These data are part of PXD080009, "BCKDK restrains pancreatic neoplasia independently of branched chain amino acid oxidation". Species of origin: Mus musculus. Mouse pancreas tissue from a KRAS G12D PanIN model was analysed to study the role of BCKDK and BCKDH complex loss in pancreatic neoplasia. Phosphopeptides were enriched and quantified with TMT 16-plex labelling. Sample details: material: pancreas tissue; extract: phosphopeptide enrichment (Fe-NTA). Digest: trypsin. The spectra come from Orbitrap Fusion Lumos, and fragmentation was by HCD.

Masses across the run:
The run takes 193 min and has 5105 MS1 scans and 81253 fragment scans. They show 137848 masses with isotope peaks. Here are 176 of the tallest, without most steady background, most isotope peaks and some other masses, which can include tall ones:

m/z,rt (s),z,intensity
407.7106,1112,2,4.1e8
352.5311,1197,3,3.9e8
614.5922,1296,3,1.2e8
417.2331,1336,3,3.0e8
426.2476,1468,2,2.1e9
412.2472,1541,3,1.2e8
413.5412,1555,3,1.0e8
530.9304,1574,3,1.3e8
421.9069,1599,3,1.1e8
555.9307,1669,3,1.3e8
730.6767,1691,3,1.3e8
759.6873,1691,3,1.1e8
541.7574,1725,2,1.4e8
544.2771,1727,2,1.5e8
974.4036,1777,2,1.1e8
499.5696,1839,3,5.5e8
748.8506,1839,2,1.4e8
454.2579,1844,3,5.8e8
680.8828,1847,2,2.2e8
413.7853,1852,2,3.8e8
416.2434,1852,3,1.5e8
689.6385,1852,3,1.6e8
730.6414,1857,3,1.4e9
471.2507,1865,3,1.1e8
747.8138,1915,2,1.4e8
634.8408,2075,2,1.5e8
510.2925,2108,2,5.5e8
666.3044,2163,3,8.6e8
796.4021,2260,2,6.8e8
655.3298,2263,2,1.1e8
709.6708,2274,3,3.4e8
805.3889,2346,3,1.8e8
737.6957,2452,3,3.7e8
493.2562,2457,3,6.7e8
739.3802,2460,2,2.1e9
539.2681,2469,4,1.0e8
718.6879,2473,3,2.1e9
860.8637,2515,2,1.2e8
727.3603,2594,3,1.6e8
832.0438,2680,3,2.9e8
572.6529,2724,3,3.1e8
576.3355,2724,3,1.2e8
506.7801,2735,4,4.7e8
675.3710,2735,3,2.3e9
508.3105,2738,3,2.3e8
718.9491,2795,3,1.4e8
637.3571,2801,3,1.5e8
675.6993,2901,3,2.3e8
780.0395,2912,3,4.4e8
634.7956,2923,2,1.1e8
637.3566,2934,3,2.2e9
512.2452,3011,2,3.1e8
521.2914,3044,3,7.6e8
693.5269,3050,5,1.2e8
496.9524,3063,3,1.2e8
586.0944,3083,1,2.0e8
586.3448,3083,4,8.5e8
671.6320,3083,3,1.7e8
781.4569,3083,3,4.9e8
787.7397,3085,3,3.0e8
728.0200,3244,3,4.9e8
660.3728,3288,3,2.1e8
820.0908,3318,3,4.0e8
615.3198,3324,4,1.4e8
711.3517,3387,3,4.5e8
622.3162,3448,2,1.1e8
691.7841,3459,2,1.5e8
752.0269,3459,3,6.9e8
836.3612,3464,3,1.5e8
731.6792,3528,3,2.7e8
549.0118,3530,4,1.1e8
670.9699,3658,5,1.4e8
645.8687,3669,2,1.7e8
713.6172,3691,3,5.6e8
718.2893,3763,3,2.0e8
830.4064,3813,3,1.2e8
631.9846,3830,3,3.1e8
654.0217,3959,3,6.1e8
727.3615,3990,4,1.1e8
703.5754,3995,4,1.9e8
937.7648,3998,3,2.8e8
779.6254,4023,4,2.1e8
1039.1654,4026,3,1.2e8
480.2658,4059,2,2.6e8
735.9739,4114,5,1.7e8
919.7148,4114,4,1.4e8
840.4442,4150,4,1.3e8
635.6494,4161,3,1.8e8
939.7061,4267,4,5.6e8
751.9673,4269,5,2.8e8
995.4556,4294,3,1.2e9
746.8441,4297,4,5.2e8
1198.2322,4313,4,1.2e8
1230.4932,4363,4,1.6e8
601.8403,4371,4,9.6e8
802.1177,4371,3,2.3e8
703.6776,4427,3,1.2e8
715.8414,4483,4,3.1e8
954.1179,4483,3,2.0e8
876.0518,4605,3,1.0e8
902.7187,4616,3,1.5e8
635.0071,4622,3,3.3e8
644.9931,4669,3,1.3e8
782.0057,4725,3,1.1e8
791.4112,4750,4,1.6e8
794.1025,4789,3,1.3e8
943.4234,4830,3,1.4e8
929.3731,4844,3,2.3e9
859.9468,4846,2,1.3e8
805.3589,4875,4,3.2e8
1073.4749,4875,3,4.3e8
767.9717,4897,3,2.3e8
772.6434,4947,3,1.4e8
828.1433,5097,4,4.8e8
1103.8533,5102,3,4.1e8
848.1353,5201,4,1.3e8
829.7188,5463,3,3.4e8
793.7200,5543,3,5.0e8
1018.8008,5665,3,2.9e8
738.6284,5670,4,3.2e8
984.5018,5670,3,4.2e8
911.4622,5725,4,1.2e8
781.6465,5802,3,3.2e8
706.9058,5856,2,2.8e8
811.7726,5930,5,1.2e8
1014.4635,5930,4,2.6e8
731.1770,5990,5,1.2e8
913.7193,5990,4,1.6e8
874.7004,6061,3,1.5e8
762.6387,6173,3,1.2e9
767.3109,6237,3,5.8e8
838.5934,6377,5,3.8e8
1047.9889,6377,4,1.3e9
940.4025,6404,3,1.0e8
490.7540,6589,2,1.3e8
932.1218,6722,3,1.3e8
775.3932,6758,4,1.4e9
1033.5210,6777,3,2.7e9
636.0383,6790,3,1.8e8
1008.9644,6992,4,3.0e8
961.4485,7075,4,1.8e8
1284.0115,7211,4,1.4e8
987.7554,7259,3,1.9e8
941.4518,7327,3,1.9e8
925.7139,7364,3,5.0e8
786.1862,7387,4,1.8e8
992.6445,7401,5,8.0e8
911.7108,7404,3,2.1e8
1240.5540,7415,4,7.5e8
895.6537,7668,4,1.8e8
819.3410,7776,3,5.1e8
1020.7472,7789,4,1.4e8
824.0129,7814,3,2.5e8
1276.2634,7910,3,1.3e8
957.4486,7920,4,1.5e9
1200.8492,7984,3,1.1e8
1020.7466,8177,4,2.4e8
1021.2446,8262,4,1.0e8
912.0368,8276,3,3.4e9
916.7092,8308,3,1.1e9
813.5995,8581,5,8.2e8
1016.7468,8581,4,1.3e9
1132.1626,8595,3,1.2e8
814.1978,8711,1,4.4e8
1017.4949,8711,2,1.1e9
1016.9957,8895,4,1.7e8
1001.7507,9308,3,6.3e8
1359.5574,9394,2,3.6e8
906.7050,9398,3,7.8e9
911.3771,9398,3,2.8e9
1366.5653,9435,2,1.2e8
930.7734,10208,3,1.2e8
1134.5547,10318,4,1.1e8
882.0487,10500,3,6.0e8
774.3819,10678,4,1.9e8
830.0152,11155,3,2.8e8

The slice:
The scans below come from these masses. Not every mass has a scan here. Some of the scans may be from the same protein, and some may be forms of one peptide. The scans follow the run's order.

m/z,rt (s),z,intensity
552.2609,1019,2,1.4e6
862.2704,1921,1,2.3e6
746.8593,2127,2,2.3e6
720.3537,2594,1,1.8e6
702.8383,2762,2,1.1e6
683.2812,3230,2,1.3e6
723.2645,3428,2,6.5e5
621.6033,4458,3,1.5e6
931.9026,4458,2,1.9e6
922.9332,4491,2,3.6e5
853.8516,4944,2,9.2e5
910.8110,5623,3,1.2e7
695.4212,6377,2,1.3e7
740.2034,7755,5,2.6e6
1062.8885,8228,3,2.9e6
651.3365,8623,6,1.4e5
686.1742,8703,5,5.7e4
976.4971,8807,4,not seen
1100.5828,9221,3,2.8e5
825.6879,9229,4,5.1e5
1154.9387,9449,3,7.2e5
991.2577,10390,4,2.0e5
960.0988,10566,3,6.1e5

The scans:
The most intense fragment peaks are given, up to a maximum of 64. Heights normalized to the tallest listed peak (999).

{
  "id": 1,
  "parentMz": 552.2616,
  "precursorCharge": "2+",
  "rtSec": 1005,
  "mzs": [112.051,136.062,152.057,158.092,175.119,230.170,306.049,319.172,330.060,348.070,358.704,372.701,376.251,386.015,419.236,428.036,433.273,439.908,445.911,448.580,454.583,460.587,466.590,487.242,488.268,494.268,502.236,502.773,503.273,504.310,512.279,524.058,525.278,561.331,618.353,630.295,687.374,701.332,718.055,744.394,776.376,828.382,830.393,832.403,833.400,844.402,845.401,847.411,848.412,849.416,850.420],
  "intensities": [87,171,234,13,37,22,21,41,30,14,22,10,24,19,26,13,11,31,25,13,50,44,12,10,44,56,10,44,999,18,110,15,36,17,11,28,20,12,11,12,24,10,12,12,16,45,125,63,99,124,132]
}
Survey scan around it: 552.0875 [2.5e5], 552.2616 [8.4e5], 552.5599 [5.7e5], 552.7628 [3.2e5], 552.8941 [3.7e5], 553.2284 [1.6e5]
Peak identities: 175.119 [y1]; 319.172 [y3]; 376.251 [b1]; 433.273 [b2]; 504.310 [b3]; 561.331 [b4]; 618.353 [b5]; 158.092 [y1-17]; 502.236 [y6-98]; 630.295 [y8-98]; 687.374 [b6-98]; 744.394 [b7-98]; 503.273 [p-98^2]
ID: [TMTpro]-AGAGGS[Phospho]GSR, probability 0.95
Protein: Keratin, type I cytoskeletal 18 (Krt18, P05784) (or a close relative)

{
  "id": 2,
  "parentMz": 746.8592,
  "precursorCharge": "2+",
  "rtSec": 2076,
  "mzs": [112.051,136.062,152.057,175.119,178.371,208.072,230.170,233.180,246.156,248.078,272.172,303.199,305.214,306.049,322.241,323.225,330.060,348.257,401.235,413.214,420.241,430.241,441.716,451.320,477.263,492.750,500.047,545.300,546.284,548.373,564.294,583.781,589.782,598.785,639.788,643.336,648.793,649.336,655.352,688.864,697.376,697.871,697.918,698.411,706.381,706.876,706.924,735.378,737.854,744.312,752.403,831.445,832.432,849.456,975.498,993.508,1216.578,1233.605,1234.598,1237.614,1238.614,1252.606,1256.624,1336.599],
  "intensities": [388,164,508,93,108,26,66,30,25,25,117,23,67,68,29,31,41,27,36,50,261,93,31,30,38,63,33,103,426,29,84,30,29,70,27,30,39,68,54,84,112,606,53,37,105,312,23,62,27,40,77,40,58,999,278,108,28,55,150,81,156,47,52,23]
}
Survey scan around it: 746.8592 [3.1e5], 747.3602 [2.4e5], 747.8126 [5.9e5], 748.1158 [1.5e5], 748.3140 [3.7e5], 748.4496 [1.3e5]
Peak identities: 175.119 [y1]; 246.156 [y2]; 744.312 [y6]; 420.241 [b1]; 975.498 [y9-98]; 697.871 [p-98^2]; 737.854 [p-18^2]; 305.214 [intact tag]
ID: [TMTpro]-DSELHPS[Phospho]PAR, probability 0.70; [TMTpro]-DS[Phospho]ELHPSPAR, probability 0.20
The fragments leave the site open.
Protein: Uncharacterized protein (Gm26596, Q3UPT2)

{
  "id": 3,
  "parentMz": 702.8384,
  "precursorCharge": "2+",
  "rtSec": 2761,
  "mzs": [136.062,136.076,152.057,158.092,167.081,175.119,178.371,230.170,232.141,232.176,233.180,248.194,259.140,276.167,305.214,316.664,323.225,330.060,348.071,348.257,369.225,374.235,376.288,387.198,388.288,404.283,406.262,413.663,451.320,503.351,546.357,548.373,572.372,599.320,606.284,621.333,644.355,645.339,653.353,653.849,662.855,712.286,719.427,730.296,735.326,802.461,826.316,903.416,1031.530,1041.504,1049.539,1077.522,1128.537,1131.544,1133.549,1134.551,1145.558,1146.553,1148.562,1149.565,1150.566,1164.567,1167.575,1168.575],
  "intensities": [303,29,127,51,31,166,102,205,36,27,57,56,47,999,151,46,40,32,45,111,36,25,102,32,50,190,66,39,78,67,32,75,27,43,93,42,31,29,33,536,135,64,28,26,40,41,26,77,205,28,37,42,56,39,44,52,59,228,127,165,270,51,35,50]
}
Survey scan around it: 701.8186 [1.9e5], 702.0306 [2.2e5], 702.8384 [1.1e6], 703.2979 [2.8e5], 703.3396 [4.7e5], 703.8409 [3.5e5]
Peak identities: 175.119 [y1]; 276.167 [y2]; 606.284 [y5]; 735.326 [y6]; 404.283 [b1]; 503.351 [b2]; 158.092 [y1-17]; 259.140 [y2-17]; 903.416 [y8-98]; 572.372 [b3-98]; 802.461 [b5-98]; 1031.530 [b7-98]; 376.288 [a1]; 653.849 [p-98^2]; 305.214 [intact tag]
ID: [TMTpro]-VVS[Phospho]ETNDTR, probability 0.98
Protein: Keratin, type I cytoskeletal 18 (Krt18, P05784) (or a close relative)

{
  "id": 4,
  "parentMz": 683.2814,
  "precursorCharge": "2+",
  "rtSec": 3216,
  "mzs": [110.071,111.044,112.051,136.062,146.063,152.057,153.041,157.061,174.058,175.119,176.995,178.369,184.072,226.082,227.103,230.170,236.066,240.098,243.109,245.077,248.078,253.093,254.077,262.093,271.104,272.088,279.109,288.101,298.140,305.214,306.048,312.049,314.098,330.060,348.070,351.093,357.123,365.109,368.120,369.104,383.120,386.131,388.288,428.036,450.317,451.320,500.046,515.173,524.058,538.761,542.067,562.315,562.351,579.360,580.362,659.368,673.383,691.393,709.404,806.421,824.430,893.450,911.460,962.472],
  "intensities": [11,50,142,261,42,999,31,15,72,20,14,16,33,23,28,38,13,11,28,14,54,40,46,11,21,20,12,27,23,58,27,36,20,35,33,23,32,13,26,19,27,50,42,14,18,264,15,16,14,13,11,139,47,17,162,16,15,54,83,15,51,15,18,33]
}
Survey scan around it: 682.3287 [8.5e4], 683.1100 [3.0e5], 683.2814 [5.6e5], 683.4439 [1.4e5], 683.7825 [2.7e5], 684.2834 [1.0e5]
Peak identities: 451.320 [y1]; 580.362 [y2]; 709.404 [y3]; 824.430 [y4]; 911.460 [y5]; 174.058 [b1]; 288.101 [b2]; 562.351 [y2-18]; 691.393 [y3-18]; 806.421 [y4-18]; 893.450 [y5-18]; 357.123 [b3-98]; 146.063 [a1]; 305.214 [intact tag]
ID: [Acetyl]-MNS[Phospho]SDEEK[TMTpro], probability 0.90; [Acetyl]-MNSS[Phospho]DEEK[TMTpro], probability 0.05
The fragments leave the site open.
Protein: Shootin-1 (Shtn1, Q8K2Q9)

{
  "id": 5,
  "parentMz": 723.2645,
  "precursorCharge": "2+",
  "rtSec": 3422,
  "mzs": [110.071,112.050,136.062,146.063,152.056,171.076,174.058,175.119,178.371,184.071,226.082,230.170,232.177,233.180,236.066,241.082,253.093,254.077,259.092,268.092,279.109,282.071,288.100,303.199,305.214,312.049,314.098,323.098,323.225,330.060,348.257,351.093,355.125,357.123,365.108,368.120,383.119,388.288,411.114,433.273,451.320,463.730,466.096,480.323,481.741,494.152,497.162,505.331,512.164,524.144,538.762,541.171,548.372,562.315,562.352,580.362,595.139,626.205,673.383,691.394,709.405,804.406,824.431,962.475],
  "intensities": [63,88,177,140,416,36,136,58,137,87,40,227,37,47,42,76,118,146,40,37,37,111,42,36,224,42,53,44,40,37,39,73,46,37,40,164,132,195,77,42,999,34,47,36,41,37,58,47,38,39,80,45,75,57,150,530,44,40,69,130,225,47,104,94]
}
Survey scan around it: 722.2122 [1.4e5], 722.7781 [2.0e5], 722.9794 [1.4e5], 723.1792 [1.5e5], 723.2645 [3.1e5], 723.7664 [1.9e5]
Compared with scan 4, this peptide measures about 79.97 Da heavier. Shared peaks include that scan's b1, b2, y1, y2, y3 and y4.
Peak identities: 451.320 [y1]; 580.362 [y2]; 709.405 [y3]; 824.431 [y4]; 174.058 [b1]; 288.100 [b2]; 562.352 [y2-18]; 691.394 [y3-18]; 357.123 [b3-98]; 146.063 [a1]; 305.214 [intact tag]
ID: [Acetyl]-MNS[Phospho]S[Phospho]DEEK[TMTpro], probability 0.99
Protein: Shootin-1 (Shtn1, Q8K2Q9)

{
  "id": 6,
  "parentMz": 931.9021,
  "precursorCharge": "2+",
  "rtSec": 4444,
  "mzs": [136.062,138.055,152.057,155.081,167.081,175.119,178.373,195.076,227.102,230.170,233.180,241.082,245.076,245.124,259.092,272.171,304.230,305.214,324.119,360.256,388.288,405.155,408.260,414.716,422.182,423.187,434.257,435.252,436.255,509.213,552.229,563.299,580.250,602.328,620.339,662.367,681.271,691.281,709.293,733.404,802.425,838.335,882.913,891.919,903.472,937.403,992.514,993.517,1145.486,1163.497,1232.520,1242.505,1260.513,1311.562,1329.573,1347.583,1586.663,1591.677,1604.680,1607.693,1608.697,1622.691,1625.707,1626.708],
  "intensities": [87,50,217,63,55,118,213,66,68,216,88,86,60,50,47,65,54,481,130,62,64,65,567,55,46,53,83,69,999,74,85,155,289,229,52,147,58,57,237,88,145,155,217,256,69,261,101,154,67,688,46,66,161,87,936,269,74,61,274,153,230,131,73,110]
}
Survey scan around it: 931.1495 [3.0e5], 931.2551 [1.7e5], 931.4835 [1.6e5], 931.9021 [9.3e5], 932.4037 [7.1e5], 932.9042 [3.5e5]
Peak identities: 175.119 [y1]; 422.182 [y3]; 509.213 [y4]; 580.250 [y5]; 709.293 [y6]; 838.335 [y7]; 937.403 [y8]; 1163.497 [y10]; 436.255 [b1]; 245.124 [y2-17]; 405.155 [y3-17]; 691.281 [y6-18]; 1145.486 [y10-18]; 1232.520 [y11-98]; 1329.573 [y12-98]; 602.328 [b3-98]; 408.260 [a1]; 882.913 [p-98^2]; 227.102 [internal-PE]; 241.082 [internal-EE-18]; 259.092 [internal-EE]; 305.214 [intact tag]
ID: [TMTpro]-MPS[Phospho]PEVEEASC[Carbamidomethyl]SR, probability 0.99
Protein: BRCA1-A complex subunit RAP80 (Uimc1, Q5U5Q9)

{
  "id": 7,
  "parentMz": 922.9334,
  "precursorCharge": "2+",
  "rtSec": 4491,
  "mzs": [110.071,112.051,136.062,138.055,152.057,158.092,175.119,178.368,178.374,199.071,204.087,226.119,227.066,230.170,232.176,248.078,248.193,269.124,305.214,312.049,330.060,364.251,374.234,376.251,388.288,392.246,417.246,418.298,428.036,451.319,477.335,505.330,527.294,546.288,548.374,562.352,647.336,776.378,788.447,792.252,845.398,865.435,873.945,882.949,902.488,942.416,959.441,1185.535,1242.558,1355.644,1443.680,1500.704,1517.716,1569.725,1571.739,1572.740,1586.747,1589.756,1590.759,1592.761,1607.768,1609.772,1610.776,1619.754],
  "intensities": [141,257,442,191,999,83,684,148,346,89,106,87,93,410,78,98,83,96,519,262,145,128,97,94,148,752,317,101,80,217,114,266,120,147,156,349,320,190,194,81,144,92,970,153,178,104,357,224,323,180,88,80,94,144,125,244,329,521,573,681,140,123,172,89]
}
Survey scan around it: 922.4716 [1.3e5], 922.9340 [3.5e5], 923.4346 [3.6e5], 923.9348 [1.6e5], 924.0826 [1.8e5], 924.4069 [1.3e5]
Peak identities: 175.119 [y1]; 417.246 [y3]; 546.288 [y4]; 647.336 [y5]; 776.378 [y6]; 392.246 [b1]; 505.330 [b2]; 562.352 [b3]; 788.447 [b5]; 902.488 [b6]; 158.092 [y1-17]; 845.398 [y7-98]; 959.441 [y8-98]; 1185.535 [y10-98]; 1242.558 [y11-98]; 1355.644 [y12-98]; 364.251 [a1]; 477.335 [a2]; 873.945 [p-98^2]; 305.214 [intact tag]
ID: [TMTpro]-SLGPENS[Phospho]ETELER, probability 0.99
Protein: Shootin-1 (Shtn1, Q8K2Q9)

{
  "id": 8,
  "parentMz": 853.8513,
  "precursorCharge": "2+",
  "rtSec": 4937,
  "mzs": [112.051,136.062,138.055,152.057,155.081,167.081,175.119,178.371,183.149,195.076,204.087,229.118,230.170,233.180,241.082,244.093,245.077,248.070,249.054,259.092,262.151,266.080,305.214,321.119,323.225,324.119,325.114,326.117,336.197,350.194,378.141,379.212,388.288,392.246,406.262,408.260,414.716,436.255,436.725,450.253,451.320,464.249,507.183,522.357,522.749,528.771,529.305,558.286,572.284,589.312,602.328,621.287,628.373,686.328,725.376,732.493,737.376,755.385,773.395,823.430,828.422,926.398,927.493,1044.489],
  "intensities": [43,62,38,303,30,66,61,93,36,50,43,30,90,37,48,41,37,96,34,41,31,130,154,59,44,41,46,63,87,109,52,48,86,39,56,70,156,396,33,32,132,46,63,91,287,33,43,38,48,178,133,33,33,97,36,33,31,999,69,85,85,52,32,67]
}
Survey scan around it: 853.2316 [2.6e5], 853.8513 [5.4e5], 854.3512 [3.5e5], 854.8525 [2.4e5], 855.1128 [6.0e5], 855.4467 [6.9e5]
Peak identities: 266.080 [y2]; 436.255 [b1]; 926.398 [b5]; 248.070 [y2-18]; 602.328 [b3-98]; 828.422 [b5-98]; 927.493 [b6-98]; 408.260 [a1]; 305.214 [intact tag]
ID: [TMTpro]-MPS[Phospho]PEVEEASC[Carbamidomethyl]S, probability 0.90
Protein: BRCA1-A complex subunit RAP80 (Uimc1, Q5U5Q9)

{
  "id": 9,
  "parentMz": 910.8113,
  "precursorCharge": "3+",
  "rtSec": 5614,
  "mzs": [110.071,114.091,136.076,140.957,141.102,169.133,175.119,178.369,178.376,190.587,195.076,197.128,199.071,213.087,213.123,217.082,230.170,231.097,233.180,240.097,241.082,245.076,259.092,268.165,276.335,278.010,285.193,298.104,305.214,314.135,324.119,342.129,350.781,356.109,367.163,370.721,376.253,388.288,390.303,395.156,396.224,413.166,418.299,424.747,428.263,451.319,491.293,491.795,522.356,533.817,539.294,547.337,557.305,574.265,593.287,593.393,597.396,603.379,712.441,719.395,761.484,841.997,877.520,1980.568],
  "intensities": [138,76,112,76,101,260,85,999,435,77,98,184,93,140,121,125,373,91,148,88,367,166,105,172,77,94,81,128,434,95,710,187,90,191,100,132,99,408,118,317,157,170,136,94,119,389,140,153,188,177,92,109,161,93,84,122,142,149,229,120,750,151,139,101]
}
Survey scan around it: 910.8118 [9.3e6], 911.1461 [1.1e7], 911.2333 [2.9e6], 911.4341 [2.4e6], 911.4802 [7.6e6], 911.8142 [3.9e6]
Peak identities: 451.319 [y1]; 522.356 [y2]; 593.393 [y3]; 761.484 [y5]; 597.396 [y6^2]; 712.441 [y8^2]; 841.997 [y11^2]; 877.520 [y12^2]; 259.092 [b2]; 241.082 [b2-18]; 342.129 [b3-98]; 413.166 [b4-98]; 231.097 [a2]; 268.165 [internal-APV]; 396.224 [internal-PVAQ]; 305.214 [intact tag]
ID: [Acetyl]-SET[Phospho]APVAQAASTATEK[TMTpro]PAAAK[TMTpro], probability 0.90; [Acetyl]-S[Phospho]ETAPVAQAASTATEK[TMTpro]PAAAK[TMTpro], probability 0.10
The fragments leave the site open.
Protein: Histone H1.1 (H1-1, P43275)

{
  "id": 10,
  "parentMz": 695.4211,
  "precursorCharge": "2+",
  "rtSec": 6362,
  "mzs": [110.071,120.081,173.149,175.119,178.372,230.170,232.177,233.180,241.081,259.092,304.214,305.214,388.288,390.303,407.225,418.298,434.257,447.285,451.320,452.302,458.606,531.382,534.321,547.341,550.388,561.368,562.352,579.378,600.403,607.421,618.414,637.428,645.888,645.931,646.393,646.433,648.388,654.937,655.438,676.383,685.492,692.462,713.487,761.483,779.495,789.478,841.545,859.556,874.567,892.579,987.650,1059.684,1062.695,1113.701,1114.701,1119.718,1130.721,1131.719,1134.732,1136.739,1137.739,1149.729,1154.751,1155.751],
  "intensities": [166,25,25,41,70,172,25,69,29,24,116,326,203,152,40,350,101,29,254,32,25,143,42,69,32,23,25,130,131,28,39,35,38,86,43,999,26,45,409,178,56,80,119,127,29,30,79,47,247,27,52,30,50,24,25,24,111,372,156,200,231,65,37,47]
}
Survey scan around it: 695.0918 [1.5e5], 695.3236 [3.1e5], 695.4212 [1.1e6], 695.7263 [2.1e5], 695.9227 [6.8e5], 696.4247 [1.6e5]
Peak identities: no ion series assigned
ID: unidentified

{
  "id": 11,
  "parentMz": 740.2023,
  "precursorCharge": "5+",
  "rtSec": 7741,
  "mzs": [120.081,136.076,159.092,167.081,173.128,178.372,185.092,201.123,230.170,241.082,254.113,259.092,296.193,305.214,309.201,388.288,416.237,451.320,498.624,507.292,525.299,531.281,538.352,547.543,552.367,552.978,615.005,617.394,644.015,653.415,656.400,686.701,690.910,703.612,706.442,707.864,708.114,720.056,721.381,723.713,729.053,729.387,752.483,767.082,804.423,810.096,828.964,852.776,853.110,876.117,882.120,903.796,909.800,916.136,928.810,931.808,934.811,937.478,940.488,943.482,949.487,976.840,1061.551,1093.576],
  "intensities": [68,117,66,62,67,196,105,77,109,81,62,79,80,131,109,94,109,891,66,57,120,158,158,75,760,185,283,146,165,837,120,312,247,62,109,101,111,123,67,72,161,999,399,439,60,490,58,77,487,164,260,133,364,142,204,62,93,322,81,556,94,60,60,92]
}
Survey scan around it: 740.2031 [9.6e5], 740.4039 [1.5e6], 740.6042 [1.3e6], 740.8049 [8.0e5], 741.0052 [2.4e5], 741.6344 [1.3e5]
Peak identities: 451.320 [y1]; 552.367 [y2]; 653.415 [y3]; 752.483 [y4]; 1061.551 [b6]; 531.281 [b6^2]; 498.624 [b7^3]; 828.964 [b8^2]; 552.978 [b8^3]; 615.005 [b9^3]; 644.015 [b10^3]; 686.701 [b11^3]; 1093.576 [b12^2]; 729.387 [b12^3]; 767.082 [b13^3]; 810.096 [b14^3]; 853.110 [b15^3]; 882.120 [b16^3]; 949.487 [b18^3]; 173.128 [internal-TV-28]; 201.123 [internal-TV]; 241.082 [internal-EE-18]; 259.092 [internal-EE]; 136.076 [imm(Y)]; 159.092 [imm(W)]; 305.214 [intact tag]
ID: [TMTpro]-NREELDK[TMTpro]YWSQQIEESTTVVTTK[TMTpro], probability 0.99
Protein: Keratin, type I cytoskeletal 18 (Krt18, P05784) (or a close relative)

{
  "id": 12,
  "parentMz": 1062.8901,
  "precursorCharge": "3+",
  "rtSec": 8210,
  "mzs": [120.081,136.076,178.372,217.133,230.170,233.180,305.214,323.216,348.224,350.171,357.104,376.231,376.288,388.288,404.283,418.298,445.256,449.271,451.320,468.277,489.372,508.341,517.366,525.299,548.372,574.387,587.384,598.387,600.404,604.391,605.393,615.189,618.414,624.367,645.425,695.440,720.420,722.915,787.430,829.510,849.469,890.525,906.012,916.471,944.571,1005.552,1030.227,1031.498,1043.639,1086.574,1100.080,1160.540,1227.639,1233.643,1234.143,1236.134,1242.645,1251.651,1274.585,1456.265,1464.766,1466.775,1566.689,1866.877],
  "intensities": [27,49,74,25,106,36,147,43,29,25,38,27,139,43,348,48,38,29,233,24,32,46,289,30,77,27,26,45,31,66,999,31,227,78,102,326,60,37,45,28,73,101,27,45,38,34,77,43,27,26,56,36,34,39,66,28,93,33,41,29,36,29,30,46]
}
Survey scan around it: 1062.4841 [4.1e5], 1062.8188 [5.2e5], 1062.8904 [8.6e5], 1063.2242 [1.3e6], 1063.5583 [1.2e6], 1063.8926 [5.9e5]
Peak identities: 451.320 [y1]; 508.341 [y2]; 605.393 [y3]; 720.420 [y4]; 890.525 [y6]; 1005.552 [y7]; 404.283 [b1]; 517.366 [b2]; 618.414 [b3]; 944.571 [b6]; 1043.639 [b7]; 722.915 [b10^2]; 587.384 [y3-18]; 1236.134 [y20-98^2]; 600.404 [b3-18]; 849.469 [b13-98^2]; 906.012 [b14-98^2]; 1100.080 [b17-98^2]; 1242.645 [b20-98^2]; 376.288 [a1]; 489.372 [a2]; 1030.227 [p-98^3]; 305.214 [intact tag]
ID: [TMTpro]-VLTPTQVMNRPSS[Phospho]ISWDGLDPGK[TMTpro], probability 0.60; [TMTpro]-VLTPTQVMNRPS[Phospho]SISWDGLDPGK[TMTpro], probability 0.35
The fragments leave the site open.
Protein: Phosphatidylethanolamine-binding protein 1 (Pebp1, P70296)

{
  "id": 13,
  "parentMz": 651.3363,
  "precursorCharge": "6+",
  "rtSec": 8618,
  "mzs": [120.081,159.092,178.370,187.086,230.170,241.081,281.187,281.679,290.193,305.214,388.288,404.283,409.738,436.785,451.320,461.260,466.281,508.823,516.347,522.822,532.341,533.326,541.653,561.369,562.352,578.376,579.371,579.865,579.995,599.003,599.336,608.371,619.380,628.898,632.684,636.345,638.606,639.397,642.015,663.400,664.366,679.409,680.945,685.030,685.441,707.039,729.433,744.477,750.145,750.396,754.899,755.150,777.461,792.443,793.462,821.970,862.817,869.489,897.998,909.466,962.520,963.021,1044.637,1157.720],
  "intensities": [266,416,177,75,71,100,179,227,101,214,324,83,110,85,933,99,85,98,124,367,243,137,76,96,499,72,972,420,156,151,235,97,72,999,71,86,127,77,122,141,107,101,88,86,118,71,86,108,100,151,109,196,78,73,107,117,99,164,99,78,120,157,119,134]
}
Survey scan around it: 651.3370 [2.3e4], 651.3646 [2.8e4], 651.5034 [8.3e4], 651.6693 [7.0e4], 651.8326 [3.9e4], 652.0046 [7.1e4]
Peak identities: 451.320 [y1]; 290.193 [y2^2]; 777.461 [y8^2]; 409.738 [b4^2]; 466.281 [b5^2]; 1044.637 [b6]; 522.822 [b6^2]; 1157.720 [b7]; 628.898 [b8^2]; 685.441 [b9^2]; 561.369 [y2-18]; 562.352 [y2-17]; 281.679 [y2-17^2]; 663.400 [internal-ETK[TMTpro]]; 792.443 [internal-EETK[TMTpro]]; 305.214 [intact tag]
ID: [TMTpro]-RLEDLLIVIS[Phospho]DS[Phospho]DGEETK[TMTpro]EENGLQK[TMTpro], probability 0.45; [TMTpro]-RLEDLLIVISDS[Phospho]DGEET[Phospho]K[TMTpro]EENGLQK[TMTpro], probability 0.30; [TMTpro]-RLEDLLIVIS[Phospho]DSDGEET[Phospho]K[TMTpro]EENGLQK[TMTpro], probability 0.15
The fragments leave the site open.
Protein: BRCA1-A complex subunit RAP80 (Uimc1, Q5U5Q9)

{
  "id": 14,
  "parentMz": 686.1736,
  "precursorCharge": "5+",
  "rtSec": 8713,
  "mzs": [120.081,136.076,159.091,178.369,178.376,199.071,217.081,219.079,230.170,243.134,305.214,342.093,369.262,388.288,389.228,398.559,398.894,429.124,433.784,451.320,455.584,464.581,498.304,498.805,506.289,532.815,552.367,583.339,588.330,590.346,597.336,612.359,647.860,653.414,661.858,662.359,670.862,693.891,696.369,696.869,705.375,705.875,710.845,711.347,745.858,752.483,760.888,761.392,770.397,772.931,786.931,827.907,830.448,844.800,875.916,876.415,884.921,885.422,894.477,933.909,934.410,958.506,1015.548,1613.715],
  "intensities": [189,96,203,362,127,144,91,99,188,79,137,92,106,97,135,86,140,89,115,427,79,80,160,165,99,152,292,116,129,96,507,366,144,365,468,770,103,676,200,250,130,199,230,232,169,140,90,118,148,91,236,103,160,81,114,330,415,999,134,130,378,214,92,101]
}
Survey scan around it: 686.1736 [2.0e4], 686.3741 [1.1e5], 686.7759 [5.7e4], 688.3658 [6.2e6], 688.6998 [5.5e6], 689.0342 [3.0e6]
Compared with scan 11, this peptide measures about 270.14 Da lighter. Shared peaks include scan 11's y1, y2, y3 and y4. Shifted by that mass, divided by the ion's charge: that scan's b8^2 to 693.891 (b6^2 here), b12^2 to 958.506 (b10^2 here).
Peak identities: 451.320 [y1]; 552.367 [y2]; 653.414 [y3]; 752.483 [y4]; 612.359 [b5^2]; 693.891 [b6^2]; 786.931 [b7^2]; 830.448 [b8^2]; 894.477 [b9^2]; 958.506 [b10^2]; 136.076 [imm(Y)]; 159.091 [imm(W)]; 305.214 [intact tag]
ID: [TMTpro]-EELDK[TMTpro]YWSQQIEESTTVVTTK[TMTpro], probability 0.99
Protein: Keratin, type I cytoskeletal 18 (Krt18, P05784) (or a close relative)

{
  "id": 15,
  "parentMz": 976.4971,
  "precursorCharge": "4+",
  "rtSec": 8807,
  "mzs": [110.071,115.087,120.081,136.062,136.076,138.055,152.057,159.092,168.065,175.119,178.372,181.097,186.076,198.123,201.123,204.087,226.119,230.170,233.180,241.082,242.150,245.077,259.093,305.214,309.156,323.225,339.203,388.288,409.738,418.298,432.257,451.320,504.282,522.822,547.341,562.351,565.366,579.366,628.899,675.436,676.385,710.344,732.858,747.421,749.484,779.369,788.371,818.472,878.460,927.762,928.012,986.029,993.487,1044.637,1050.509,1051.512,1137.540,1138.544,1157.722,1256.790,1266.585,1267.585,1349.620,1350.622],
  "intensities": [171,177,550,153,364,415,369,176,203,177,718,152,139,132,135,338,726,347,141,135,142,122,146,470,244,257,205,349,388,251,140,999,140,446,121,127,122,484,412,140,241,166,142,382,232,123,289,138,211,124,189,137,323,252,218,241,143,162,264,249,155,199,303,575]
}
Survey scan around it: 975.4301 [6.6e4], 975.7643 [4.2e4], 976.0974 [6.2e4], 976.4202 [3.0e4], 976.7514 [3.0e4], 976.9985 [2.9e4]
Peak identities: 451.320 [y1]; 749.484 [y4]; 818.472 [b4]; 409.738 [b4^2]; 1044.637 [b6]; 522.822 [b6^2]; 1157.722 [b7]; 579.366 [b7^2]; 1256.790 [b8]; 628.899 [b8^2]; 562.351 [y2-17]; 305.214 [intact tag]
ID: [TMTpro]-RLEDLLIVIS[Phospho]DS[Phospho]DGEETK[TMTpro]EENGLQK[TMTpro], probability 0.50; [TMTpro]-RLEDLLIVISDS[Phospho]DGEET[Phospho]K[TMTpro]EENGLQK[TMTpro], probability 0.20; [TMTpro]-RLEDLLIVIS[Phospho]DSDGEET[Phospho]K[TMTpro]EENGLQK[TMTpro], probability 0.20
The fragments leave the site open.
Protein: BRCA1-A complex subunit RAP80 (Uimc1, Q5U5Q9)

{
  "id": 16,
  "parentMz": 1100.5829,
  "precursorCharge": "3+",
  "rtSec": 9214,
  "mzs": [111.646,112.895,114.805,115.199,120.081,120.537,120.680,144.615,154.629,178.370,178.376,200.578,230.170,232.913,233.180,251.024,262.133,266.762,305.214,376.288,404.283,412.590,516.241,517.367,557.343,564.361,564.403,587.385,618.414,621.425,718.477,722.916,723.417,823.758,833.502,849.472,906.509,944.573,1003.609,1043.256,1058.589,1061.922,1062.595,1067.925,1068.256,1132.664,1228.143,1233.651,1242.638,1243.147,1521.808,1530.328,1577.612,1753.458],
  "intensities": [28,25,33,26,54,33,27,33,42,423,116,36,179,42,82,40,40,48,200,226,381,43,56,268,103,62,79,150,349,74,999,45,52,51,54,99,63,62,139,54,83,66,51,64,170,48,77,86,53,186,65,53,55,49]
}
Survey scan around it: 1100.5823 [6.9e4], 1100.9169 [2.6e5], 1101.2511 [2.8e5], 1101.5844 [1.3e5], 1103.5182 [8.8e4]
Peak identities: 564.403 [y2]; 621.425 [y3]; 718.477 [y4]; 833.502 [y5]; 1003.609 [y7]; 404.283 [b1]; 517.367 [b2]; 618.414 [b3]; 944.573 [b6]; 722.916 [b10^2]; 849.472 [b13-98^2]; 376.288 [a1]; 1067.925 [p-98^3]; 587.385 [internal-PGK[TMTpro]]; 305.214 [intact tag]; 723.417 [b10^2 13C]; 1068.256 [p-98^3 13C]
ID: [TMTpro]-VLTPTQVMNRPSS[Phospho]ISWDGLDPGK[TMTpro]L, probability 0.55; [TMTpro]-VLTPTQVMNRPS[Phospho]SISWDGLDPGK[TMTpro]L, probability 0.35; [TMTpro]-VLTPTQVMNRPSSIS[Phospho]WDGLDPGK[TMTpro]L, probability 0.05
The fragments leave the site open.
Protein: Phosphatidylethanolamine-binding protein 1 (Pebp1, P70296)

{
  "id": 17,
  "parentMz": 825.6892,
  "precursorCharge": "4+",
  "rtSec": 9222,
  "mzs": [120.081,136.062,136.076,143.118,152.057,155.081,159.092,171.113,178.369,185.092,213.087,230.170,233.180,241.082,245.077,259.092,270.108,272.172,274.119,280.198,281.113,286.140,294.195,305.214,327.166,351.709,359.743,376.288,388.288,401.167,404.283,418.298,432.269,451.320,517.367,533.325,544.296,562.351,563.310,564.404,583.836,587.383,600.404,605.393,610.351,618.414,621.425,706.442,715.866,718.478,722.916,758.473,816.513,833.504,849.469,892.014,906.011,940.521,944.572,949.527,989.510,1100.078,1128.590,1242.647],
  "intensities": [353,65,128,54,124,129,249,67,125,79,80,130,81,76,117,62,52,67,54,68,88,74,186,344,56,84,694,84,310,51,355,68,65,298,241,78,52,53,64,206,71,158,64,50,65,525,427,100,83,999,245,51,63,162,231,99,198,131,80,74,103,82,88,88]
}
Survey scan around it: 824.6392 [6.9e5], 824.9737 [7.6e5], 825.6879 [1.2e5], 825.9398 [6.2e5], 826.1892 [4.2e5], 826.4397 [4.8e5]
Peak identities: 564.404 [y2]; 621.425 [y3]; 718.478 [y4]; 359.743 [y4^2]; 833.504 [y5]; 404.283 [b1]; 517.367 [b2]; 618.414 [b3]; 816.513 [b5]; 944.572 [b6]; 722.916 [b10^2]; 600.404 [b3-18]; 849.469 [b13-98^2]; 906.011 [b14-98^2]; 949.527 [b15-98^2]; 989.510 [b15-18^2]; 1100.078 [b17-98^2]; 1128.590 [b18-98^2]; 1242.647 [b20-98^2]; 376.288 [a1]; 143.118 [internal-GL-28]; 155.081 [internal-PG]; 171.113 [internal-GL]; 185.092 [internal-PS]; 213.087 [internal-DP]; 270.108 [internal-DPG]; 274.119 [internal-SW]; 286.140 [internal-DGL]; 327.166 [internal-PTQ]; 401.167 [internal-DGLD]; 587.383 [internal-PGK[TMTpro]]; 159.092 [imm(W)]; 305.214 [intact tag]
ID: [TMTpro]-VLTPTQVMNRPSS[Phospho]ISWDGLDPGK[TMTpro]L, probability 0.55; [TMTpro]-VLTPTQVMNRPS[Phospho]SISWDGLDPGK[TMTpro]L, probability 0.40
The fragments leave the site open.
Protein: Phosphatidylethanolamine-binding protein 1 (Pebp1, P70296)

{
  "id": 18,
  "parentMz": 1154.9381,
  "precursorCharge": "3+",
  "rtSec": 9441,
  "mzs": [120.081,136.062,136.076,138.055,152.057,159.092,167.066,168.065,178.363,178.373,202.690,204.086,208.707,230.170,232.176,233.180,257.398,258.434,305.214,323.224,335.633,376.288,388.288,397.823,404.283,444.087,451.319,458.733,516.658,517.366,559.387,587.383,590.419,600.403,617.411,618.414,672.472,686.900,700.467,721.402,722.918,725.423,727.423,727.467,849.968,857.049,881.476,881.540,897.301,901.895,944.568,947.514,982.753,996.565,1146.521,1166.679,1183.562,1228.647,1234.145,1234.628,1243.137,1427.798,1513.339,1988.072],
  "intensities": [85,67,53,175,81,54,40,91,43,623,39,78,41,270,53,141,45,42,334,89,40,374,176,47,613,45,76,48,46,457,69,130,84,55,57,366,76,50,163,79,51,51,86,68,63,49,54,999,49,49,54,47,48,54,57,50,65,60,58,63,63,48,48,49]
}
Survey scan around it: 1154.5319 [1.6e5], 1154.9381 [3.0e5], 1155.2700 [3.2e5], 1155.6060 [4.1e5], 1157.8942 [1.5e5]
Peak identities: 727.467 [y3]; 881.540 [y5]; 996.565 [y6]; 1166.679 [y8]; 404.283 [b1]; 517.366 [b2]; 618.414 [b3]; 944.568 [b6]; 722.918 [b10^2]; 600.403 [b3-18]; 1427.798 [b10-17]; 849.968 [b13-17^2]; 376.288 [a1]; 590.419 [a3]; 587.383 [internal-PGK[TMTpro]]; 700.467 [internal-PGK[TMTpro]L]; 136.076 [imm(Y)]; 159.092 [imm(W)]; 305.214 [intact tag]
ID: [TMTpro]-VLTPTQVMNRPSSIS[Phospho]WDGLDPGK[TMTpro]LY, probability 0.35; [TMTpro]-VLTPTQVMNRPSS[Phospho]ISWDGLDPGK[TMTpro]LY, probability 0.25; [TMTpro]-VLTPTQVMNRPS[Phospho]SISWDGLDPGK[TMTpro]LY, probability 0.25
The fragments leave the site open.
Protein: Phosphatidylethanolamine-binding protein 1 (Pebp1, P70296)

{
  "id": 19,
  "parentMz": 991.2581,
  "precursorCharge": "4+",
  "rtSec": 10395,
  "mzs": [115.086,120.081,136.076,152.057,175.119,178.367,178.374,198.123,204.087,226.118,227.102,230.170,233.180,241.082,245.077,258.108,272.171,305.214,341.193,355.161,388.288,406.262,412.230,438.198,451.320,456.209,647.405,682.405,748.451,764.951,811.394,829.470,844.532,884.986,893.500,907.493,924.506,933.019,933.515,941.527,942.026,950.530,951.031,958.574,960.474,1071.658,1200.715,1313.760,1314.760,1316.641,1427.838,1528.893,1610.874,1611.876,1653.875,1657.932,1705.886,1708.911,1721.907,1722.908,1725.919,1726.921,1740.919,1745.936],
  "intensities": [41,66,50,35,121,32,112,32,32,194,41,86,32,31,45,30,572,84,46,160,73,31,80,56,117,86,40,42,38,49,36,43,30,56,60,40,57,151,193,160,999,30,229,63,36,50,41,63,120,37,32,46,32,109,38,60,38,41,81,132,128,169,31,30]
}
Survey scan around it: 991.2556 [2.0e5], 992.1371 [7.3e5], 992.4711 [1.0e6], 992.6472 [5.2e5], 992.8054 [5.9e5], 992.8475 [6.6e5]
Peak identities: 175.119 [y1]; 960.474 [y9]; 1316.641 [y12]; 406.262 [b1]; 647.405 [b3]; 748.451 [b4]; 1313.760 [b9-18]; 305.214 [intact tag]
ID: [TMTpro]-TLQTLEIDLDS[Phospho]MK[TMTpro]NQNINLENSLGDVEAR, probability 0.45; [TMTpro]-TLQT[Phospho]LEIDLDSMK[TMTpro]NQNINLENSLGDVEAR, probability 0.15
The fragments leave the site open.
Protein: Keratin, type I cytoskeletal 18 (Krt18, P05784) (or a close relative), if the peptide is right

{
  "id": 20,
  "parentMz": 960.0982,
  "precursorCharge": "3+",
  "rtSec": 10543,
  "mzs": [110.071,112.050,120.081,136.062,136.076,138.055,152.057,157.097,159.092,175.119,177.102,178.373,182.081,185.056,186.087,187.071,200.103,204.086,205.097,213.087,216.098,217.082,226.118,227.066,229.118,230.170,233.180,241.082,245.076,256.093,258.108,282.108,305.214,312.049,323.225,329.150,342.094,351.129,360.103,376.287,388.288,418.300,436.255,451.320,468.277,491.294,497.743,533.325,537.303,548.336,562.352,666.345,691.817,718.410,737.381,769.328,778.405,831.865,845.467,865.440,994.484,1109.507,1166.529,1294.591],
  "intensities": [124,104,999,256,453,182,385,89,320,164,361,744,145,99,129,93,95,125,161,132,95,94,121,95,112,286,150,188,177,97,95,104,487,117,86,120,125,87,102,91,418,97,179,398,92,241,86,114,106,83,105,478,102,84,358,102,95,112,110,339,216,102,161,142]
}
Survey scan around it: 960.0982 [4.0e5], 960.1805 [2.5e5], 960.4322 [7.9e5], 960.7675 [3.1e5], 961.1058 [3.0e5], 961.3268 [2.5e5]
Peak identities: 182.081 [y1]; 329.150 [y2]; 436.255 [b1]; 537.303 [b2]; 666.345 [b3]; 737.381 [b4]; 865.440 [b5]; 994.484 [b6]; 1109.507 [b7]; 1166.529 [b8]; 1294.591 [b9]; 120.081 [imm(F)]; 136.076 [imm(Y)]; 305.214 [intact tag]
ID: [TMTpro]-MTEAQEDGQSTS[Phospho]ELIGQFGVGFY, probability 0.45; [TMTpro]-MTEAQEDGQS[Phospho]TSELIGQFGVGFY, probability 0.30; [TMTpro]-MTEAQEDGQST[Phospho]SELIGQFGVGFY, probability 0.25
The fragments leave the site open.
Protein: Endoplasmin (Hsp90b1, P08113)

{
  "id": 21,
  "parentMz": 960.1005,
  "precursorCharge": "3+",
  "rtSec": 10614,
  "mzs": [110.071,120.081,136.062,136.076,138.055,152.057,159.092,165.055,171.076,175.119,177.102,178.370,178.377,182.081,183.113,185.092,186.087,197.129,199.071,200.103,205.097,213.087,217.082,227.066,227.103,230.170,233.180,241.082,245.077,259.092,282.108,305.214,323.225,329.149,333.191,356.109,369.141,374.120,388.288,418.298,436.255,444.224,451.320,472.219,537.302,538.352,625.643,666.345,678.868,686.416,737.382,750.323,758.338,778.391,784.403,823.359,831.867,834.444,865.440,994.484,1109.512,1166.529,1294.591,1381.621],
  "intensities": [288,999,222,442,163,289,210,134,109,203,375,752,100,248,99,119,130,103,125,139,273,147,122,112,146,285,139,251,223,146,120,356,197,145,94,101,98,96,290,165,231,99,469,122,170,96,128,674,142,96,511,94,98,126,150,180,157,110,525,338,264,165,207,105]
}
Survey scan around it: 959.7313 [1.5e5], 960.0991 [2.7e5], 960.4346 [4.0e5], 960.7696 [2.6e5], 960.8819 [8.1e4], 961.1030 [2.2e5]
Peak identities: 182.081 [y1]; 329.149 [y2]; 436.255 [b1]; 537.302 [b2]; 666.345 [b3]; 737.382 [b4]; 865.440 [b5]; 994.484 [b6]; 1109.512 [b7]; 1166.529 [b8]; 1294.591 [b9]; 1381.621 [b10]; 120.081 [imm(F)]; 136.076 [imm(Y)]; 305.214 [intact tag]
ID: [TMTpro]-MTEAQEDGQSTS[Phospho]ELIGQFGVGFY, probability 0.70; [TMTpro]-MTEAQEDGQST[Phospho]SELIGQFGVGFY, probability 0.25
The fragments leave the site open.
Protein: Endoplasmin (Hsp90b1, P08113)

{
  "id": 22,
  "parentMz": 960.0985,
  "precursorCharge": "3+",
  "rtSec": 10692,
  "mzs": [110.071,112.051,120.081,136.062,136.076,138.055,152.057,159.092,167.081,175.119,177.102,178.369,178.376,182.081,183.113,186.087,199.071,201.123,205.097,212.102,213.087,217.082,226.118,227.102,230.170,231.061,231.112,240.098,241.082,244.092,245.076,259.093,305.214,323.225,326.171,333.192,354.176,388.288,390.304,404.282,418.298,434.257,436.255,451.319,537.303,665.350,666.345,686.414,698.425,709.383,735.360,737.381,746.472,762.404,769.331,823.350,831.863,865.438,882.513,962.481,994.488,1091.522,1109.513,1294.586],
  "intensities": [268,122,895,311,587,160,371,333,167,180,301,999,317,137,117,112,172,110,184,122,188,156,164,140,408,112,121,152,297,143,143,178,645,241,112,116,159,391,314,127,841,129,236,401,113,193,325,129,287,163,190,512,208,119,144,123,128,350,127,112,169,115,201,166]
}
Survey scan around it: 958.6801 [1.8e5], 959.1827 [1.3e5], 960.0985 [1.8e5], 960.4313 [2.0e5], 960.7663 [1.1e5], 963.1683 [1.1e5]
Peak identities: 182.081 [y1]; 436.255 [b1]; 537.303 [b2]; 666.345 [b3]; 737.381 [b4]; 865.438 [b5]; 994.488 [b6]; 1109.513 [b7]; 1294.586 [b9]; 709.383 [a4]; 120.081 [imm(F)]; 136.076 [imm(Y)]; 305.214 [intact tag]
ID: [TMTpro]-MTEAQEDGQSTS[Phospho]ELIGQFGVGFY, probability 0.35; [TMTpro]-MTEAQEDGQS[Phospho]TSELIGQFGVGFY, probability 0.20; [TMTpro]-MTEAQEDGQST[Phospho]SELIGQFGVGFY, probability 0.15; [TMTpro]-MTEAQEDGQSTSELIGQFGVGFY[Phospho], probability 0.15
The fragments leave the site open.
Protein: Endoplasmin (Hsp90b1, P08113)

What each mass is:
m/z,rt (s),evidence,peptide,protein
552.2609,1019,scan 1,[TMTpro]-AGAGGS[Phospho]GSR,Krt18 (or a close relative)
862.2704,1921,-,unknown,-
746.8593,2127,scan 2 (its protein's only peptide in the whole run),[TMTpro]-DSELHPS[Phospho]PAR (site uncertain),Uncharacterized protein (Q3UPT2) (rests on one peptide)
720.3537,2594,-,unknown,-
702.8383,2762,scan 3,[TMTpro]-VVS[Phospho]ETNDTR,Krt18 (or a close relative)
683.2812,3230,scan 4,[Acetyl]-MNS[Phospho]SDEEK[TMTpro] (site uncertain),Shtn1
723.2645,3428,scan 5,[Acetyl]-MNS[Phospho]S[Phospho]DEEK[TMTpro],Shtn1
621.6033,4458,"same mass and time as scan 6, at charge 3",[TMTpro]-MPS[Phospho]PEVEEASC[Carbamidomethyl]SR,Uimc1
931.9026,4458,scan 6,[TMTpro]-MPS[Phospho]PEVEEASC[Carbamidomethyl]SR,Uimc1
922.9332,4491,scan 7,[TMTpro]-SLGPENS[Phospho]ETELER,Shtn1
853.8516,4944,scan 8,[TMTpro]-MPS[Phospho]PEVEEASC[Carbamidomethyl]S,Uimc1
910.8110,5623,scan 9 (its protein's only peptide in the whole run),[Acetyl]-SET[Phospho]APVAQAASTATEK[TMTpro]PAAAK[TMTpro] (site uncertain),H1-1 (rests on one peptide)
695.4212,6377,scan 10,unknown,-
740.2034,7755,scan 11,[TMTpro]-NREELDK[TMTpro]YWSQQIEESTTVVTTK[TMTpro],Krt18 (or a close relative)
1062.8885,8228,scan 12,[TMTpro]-VLTPTQVMNRPSS[Phospho]ISWDGLDPGK[TMTpro] (site uncertain),Pebp1
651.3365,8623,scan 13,[TMTpro]-RLEDLLIVIS[Phospho]DS[Phospho]DGEETK[TMTpro]EENGLQK[TMTpro] (site uncertain),Uimc1
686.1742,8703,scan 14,[TMTpro]-EELDK[TMTpro]YWSQQIEESTTVVTTK[TMTpro],Krt18 (or a close relative)
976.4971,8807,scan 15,[TMTpro]-RLEDLLIVIS[Phospho]DS[Phospho]DGEETK[TMTpro]EENGLQK[TMTpro] (site uncertain),Uimc1
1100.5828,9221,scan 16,[TMTpro]-VLTPTQVMNRPSS[Phospho]ISWDGLDPGK[TMTpro]L (site uncertain),Pebp1
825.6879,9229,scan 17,[TMTpro]-VLTPTQVMNRPSS[Phospho]ISWDGLDPGK[TMTpro]L (site uncertain),Pebp1
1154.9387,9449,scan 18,[TMTpro]-VLTPTQVMNRPSSIS[Phospho]WDGLDPGK[TMTpro]LY (site uncertain),Pebp1
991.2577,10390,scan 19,[TMTpro]-TLQTLEIDLDS[Phospho]MK[TMTpro]NQNINLENSLGDVEAR (only a guess),"Krt18 (or a close relative), if the peptide is right"
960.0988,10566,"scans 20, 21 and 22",[TMTpro]-MTEAQEDGQSTS[Phospho]ELIGQFGVGFY (site uncertain),Hsp90b1

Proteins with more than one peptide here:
- Scans 1, 3, 11 and 14: 4 peptides of Keratin, type I cytoskeletal 18 (Krt18, P05784). These scans cover residues 38-46, 256-278 and 411-419 of its 423 residues. Scan 19 may belong here too.
- Scans 4, 5 and 7: 2 peptides of Shootin-1 (Shtn1, Q8K2Q9). These scans cover residues 1-8 and 467-479 of its 631 residues.
- Scans 6, 8, 13 and 15: 3 peptides of BRCA1-A complex subunit RAP80 (Uimc1, Q5U5Q9). These scans cover residues 35-59 and 663-675 of its 727 residues.
- Scans 12, 16, 17 and 18: 3 peptides of Phosphatidylethanolamine-binding protein 1 (Pebp1, P70296). These scans cover residues 40-64 of its 187 residues.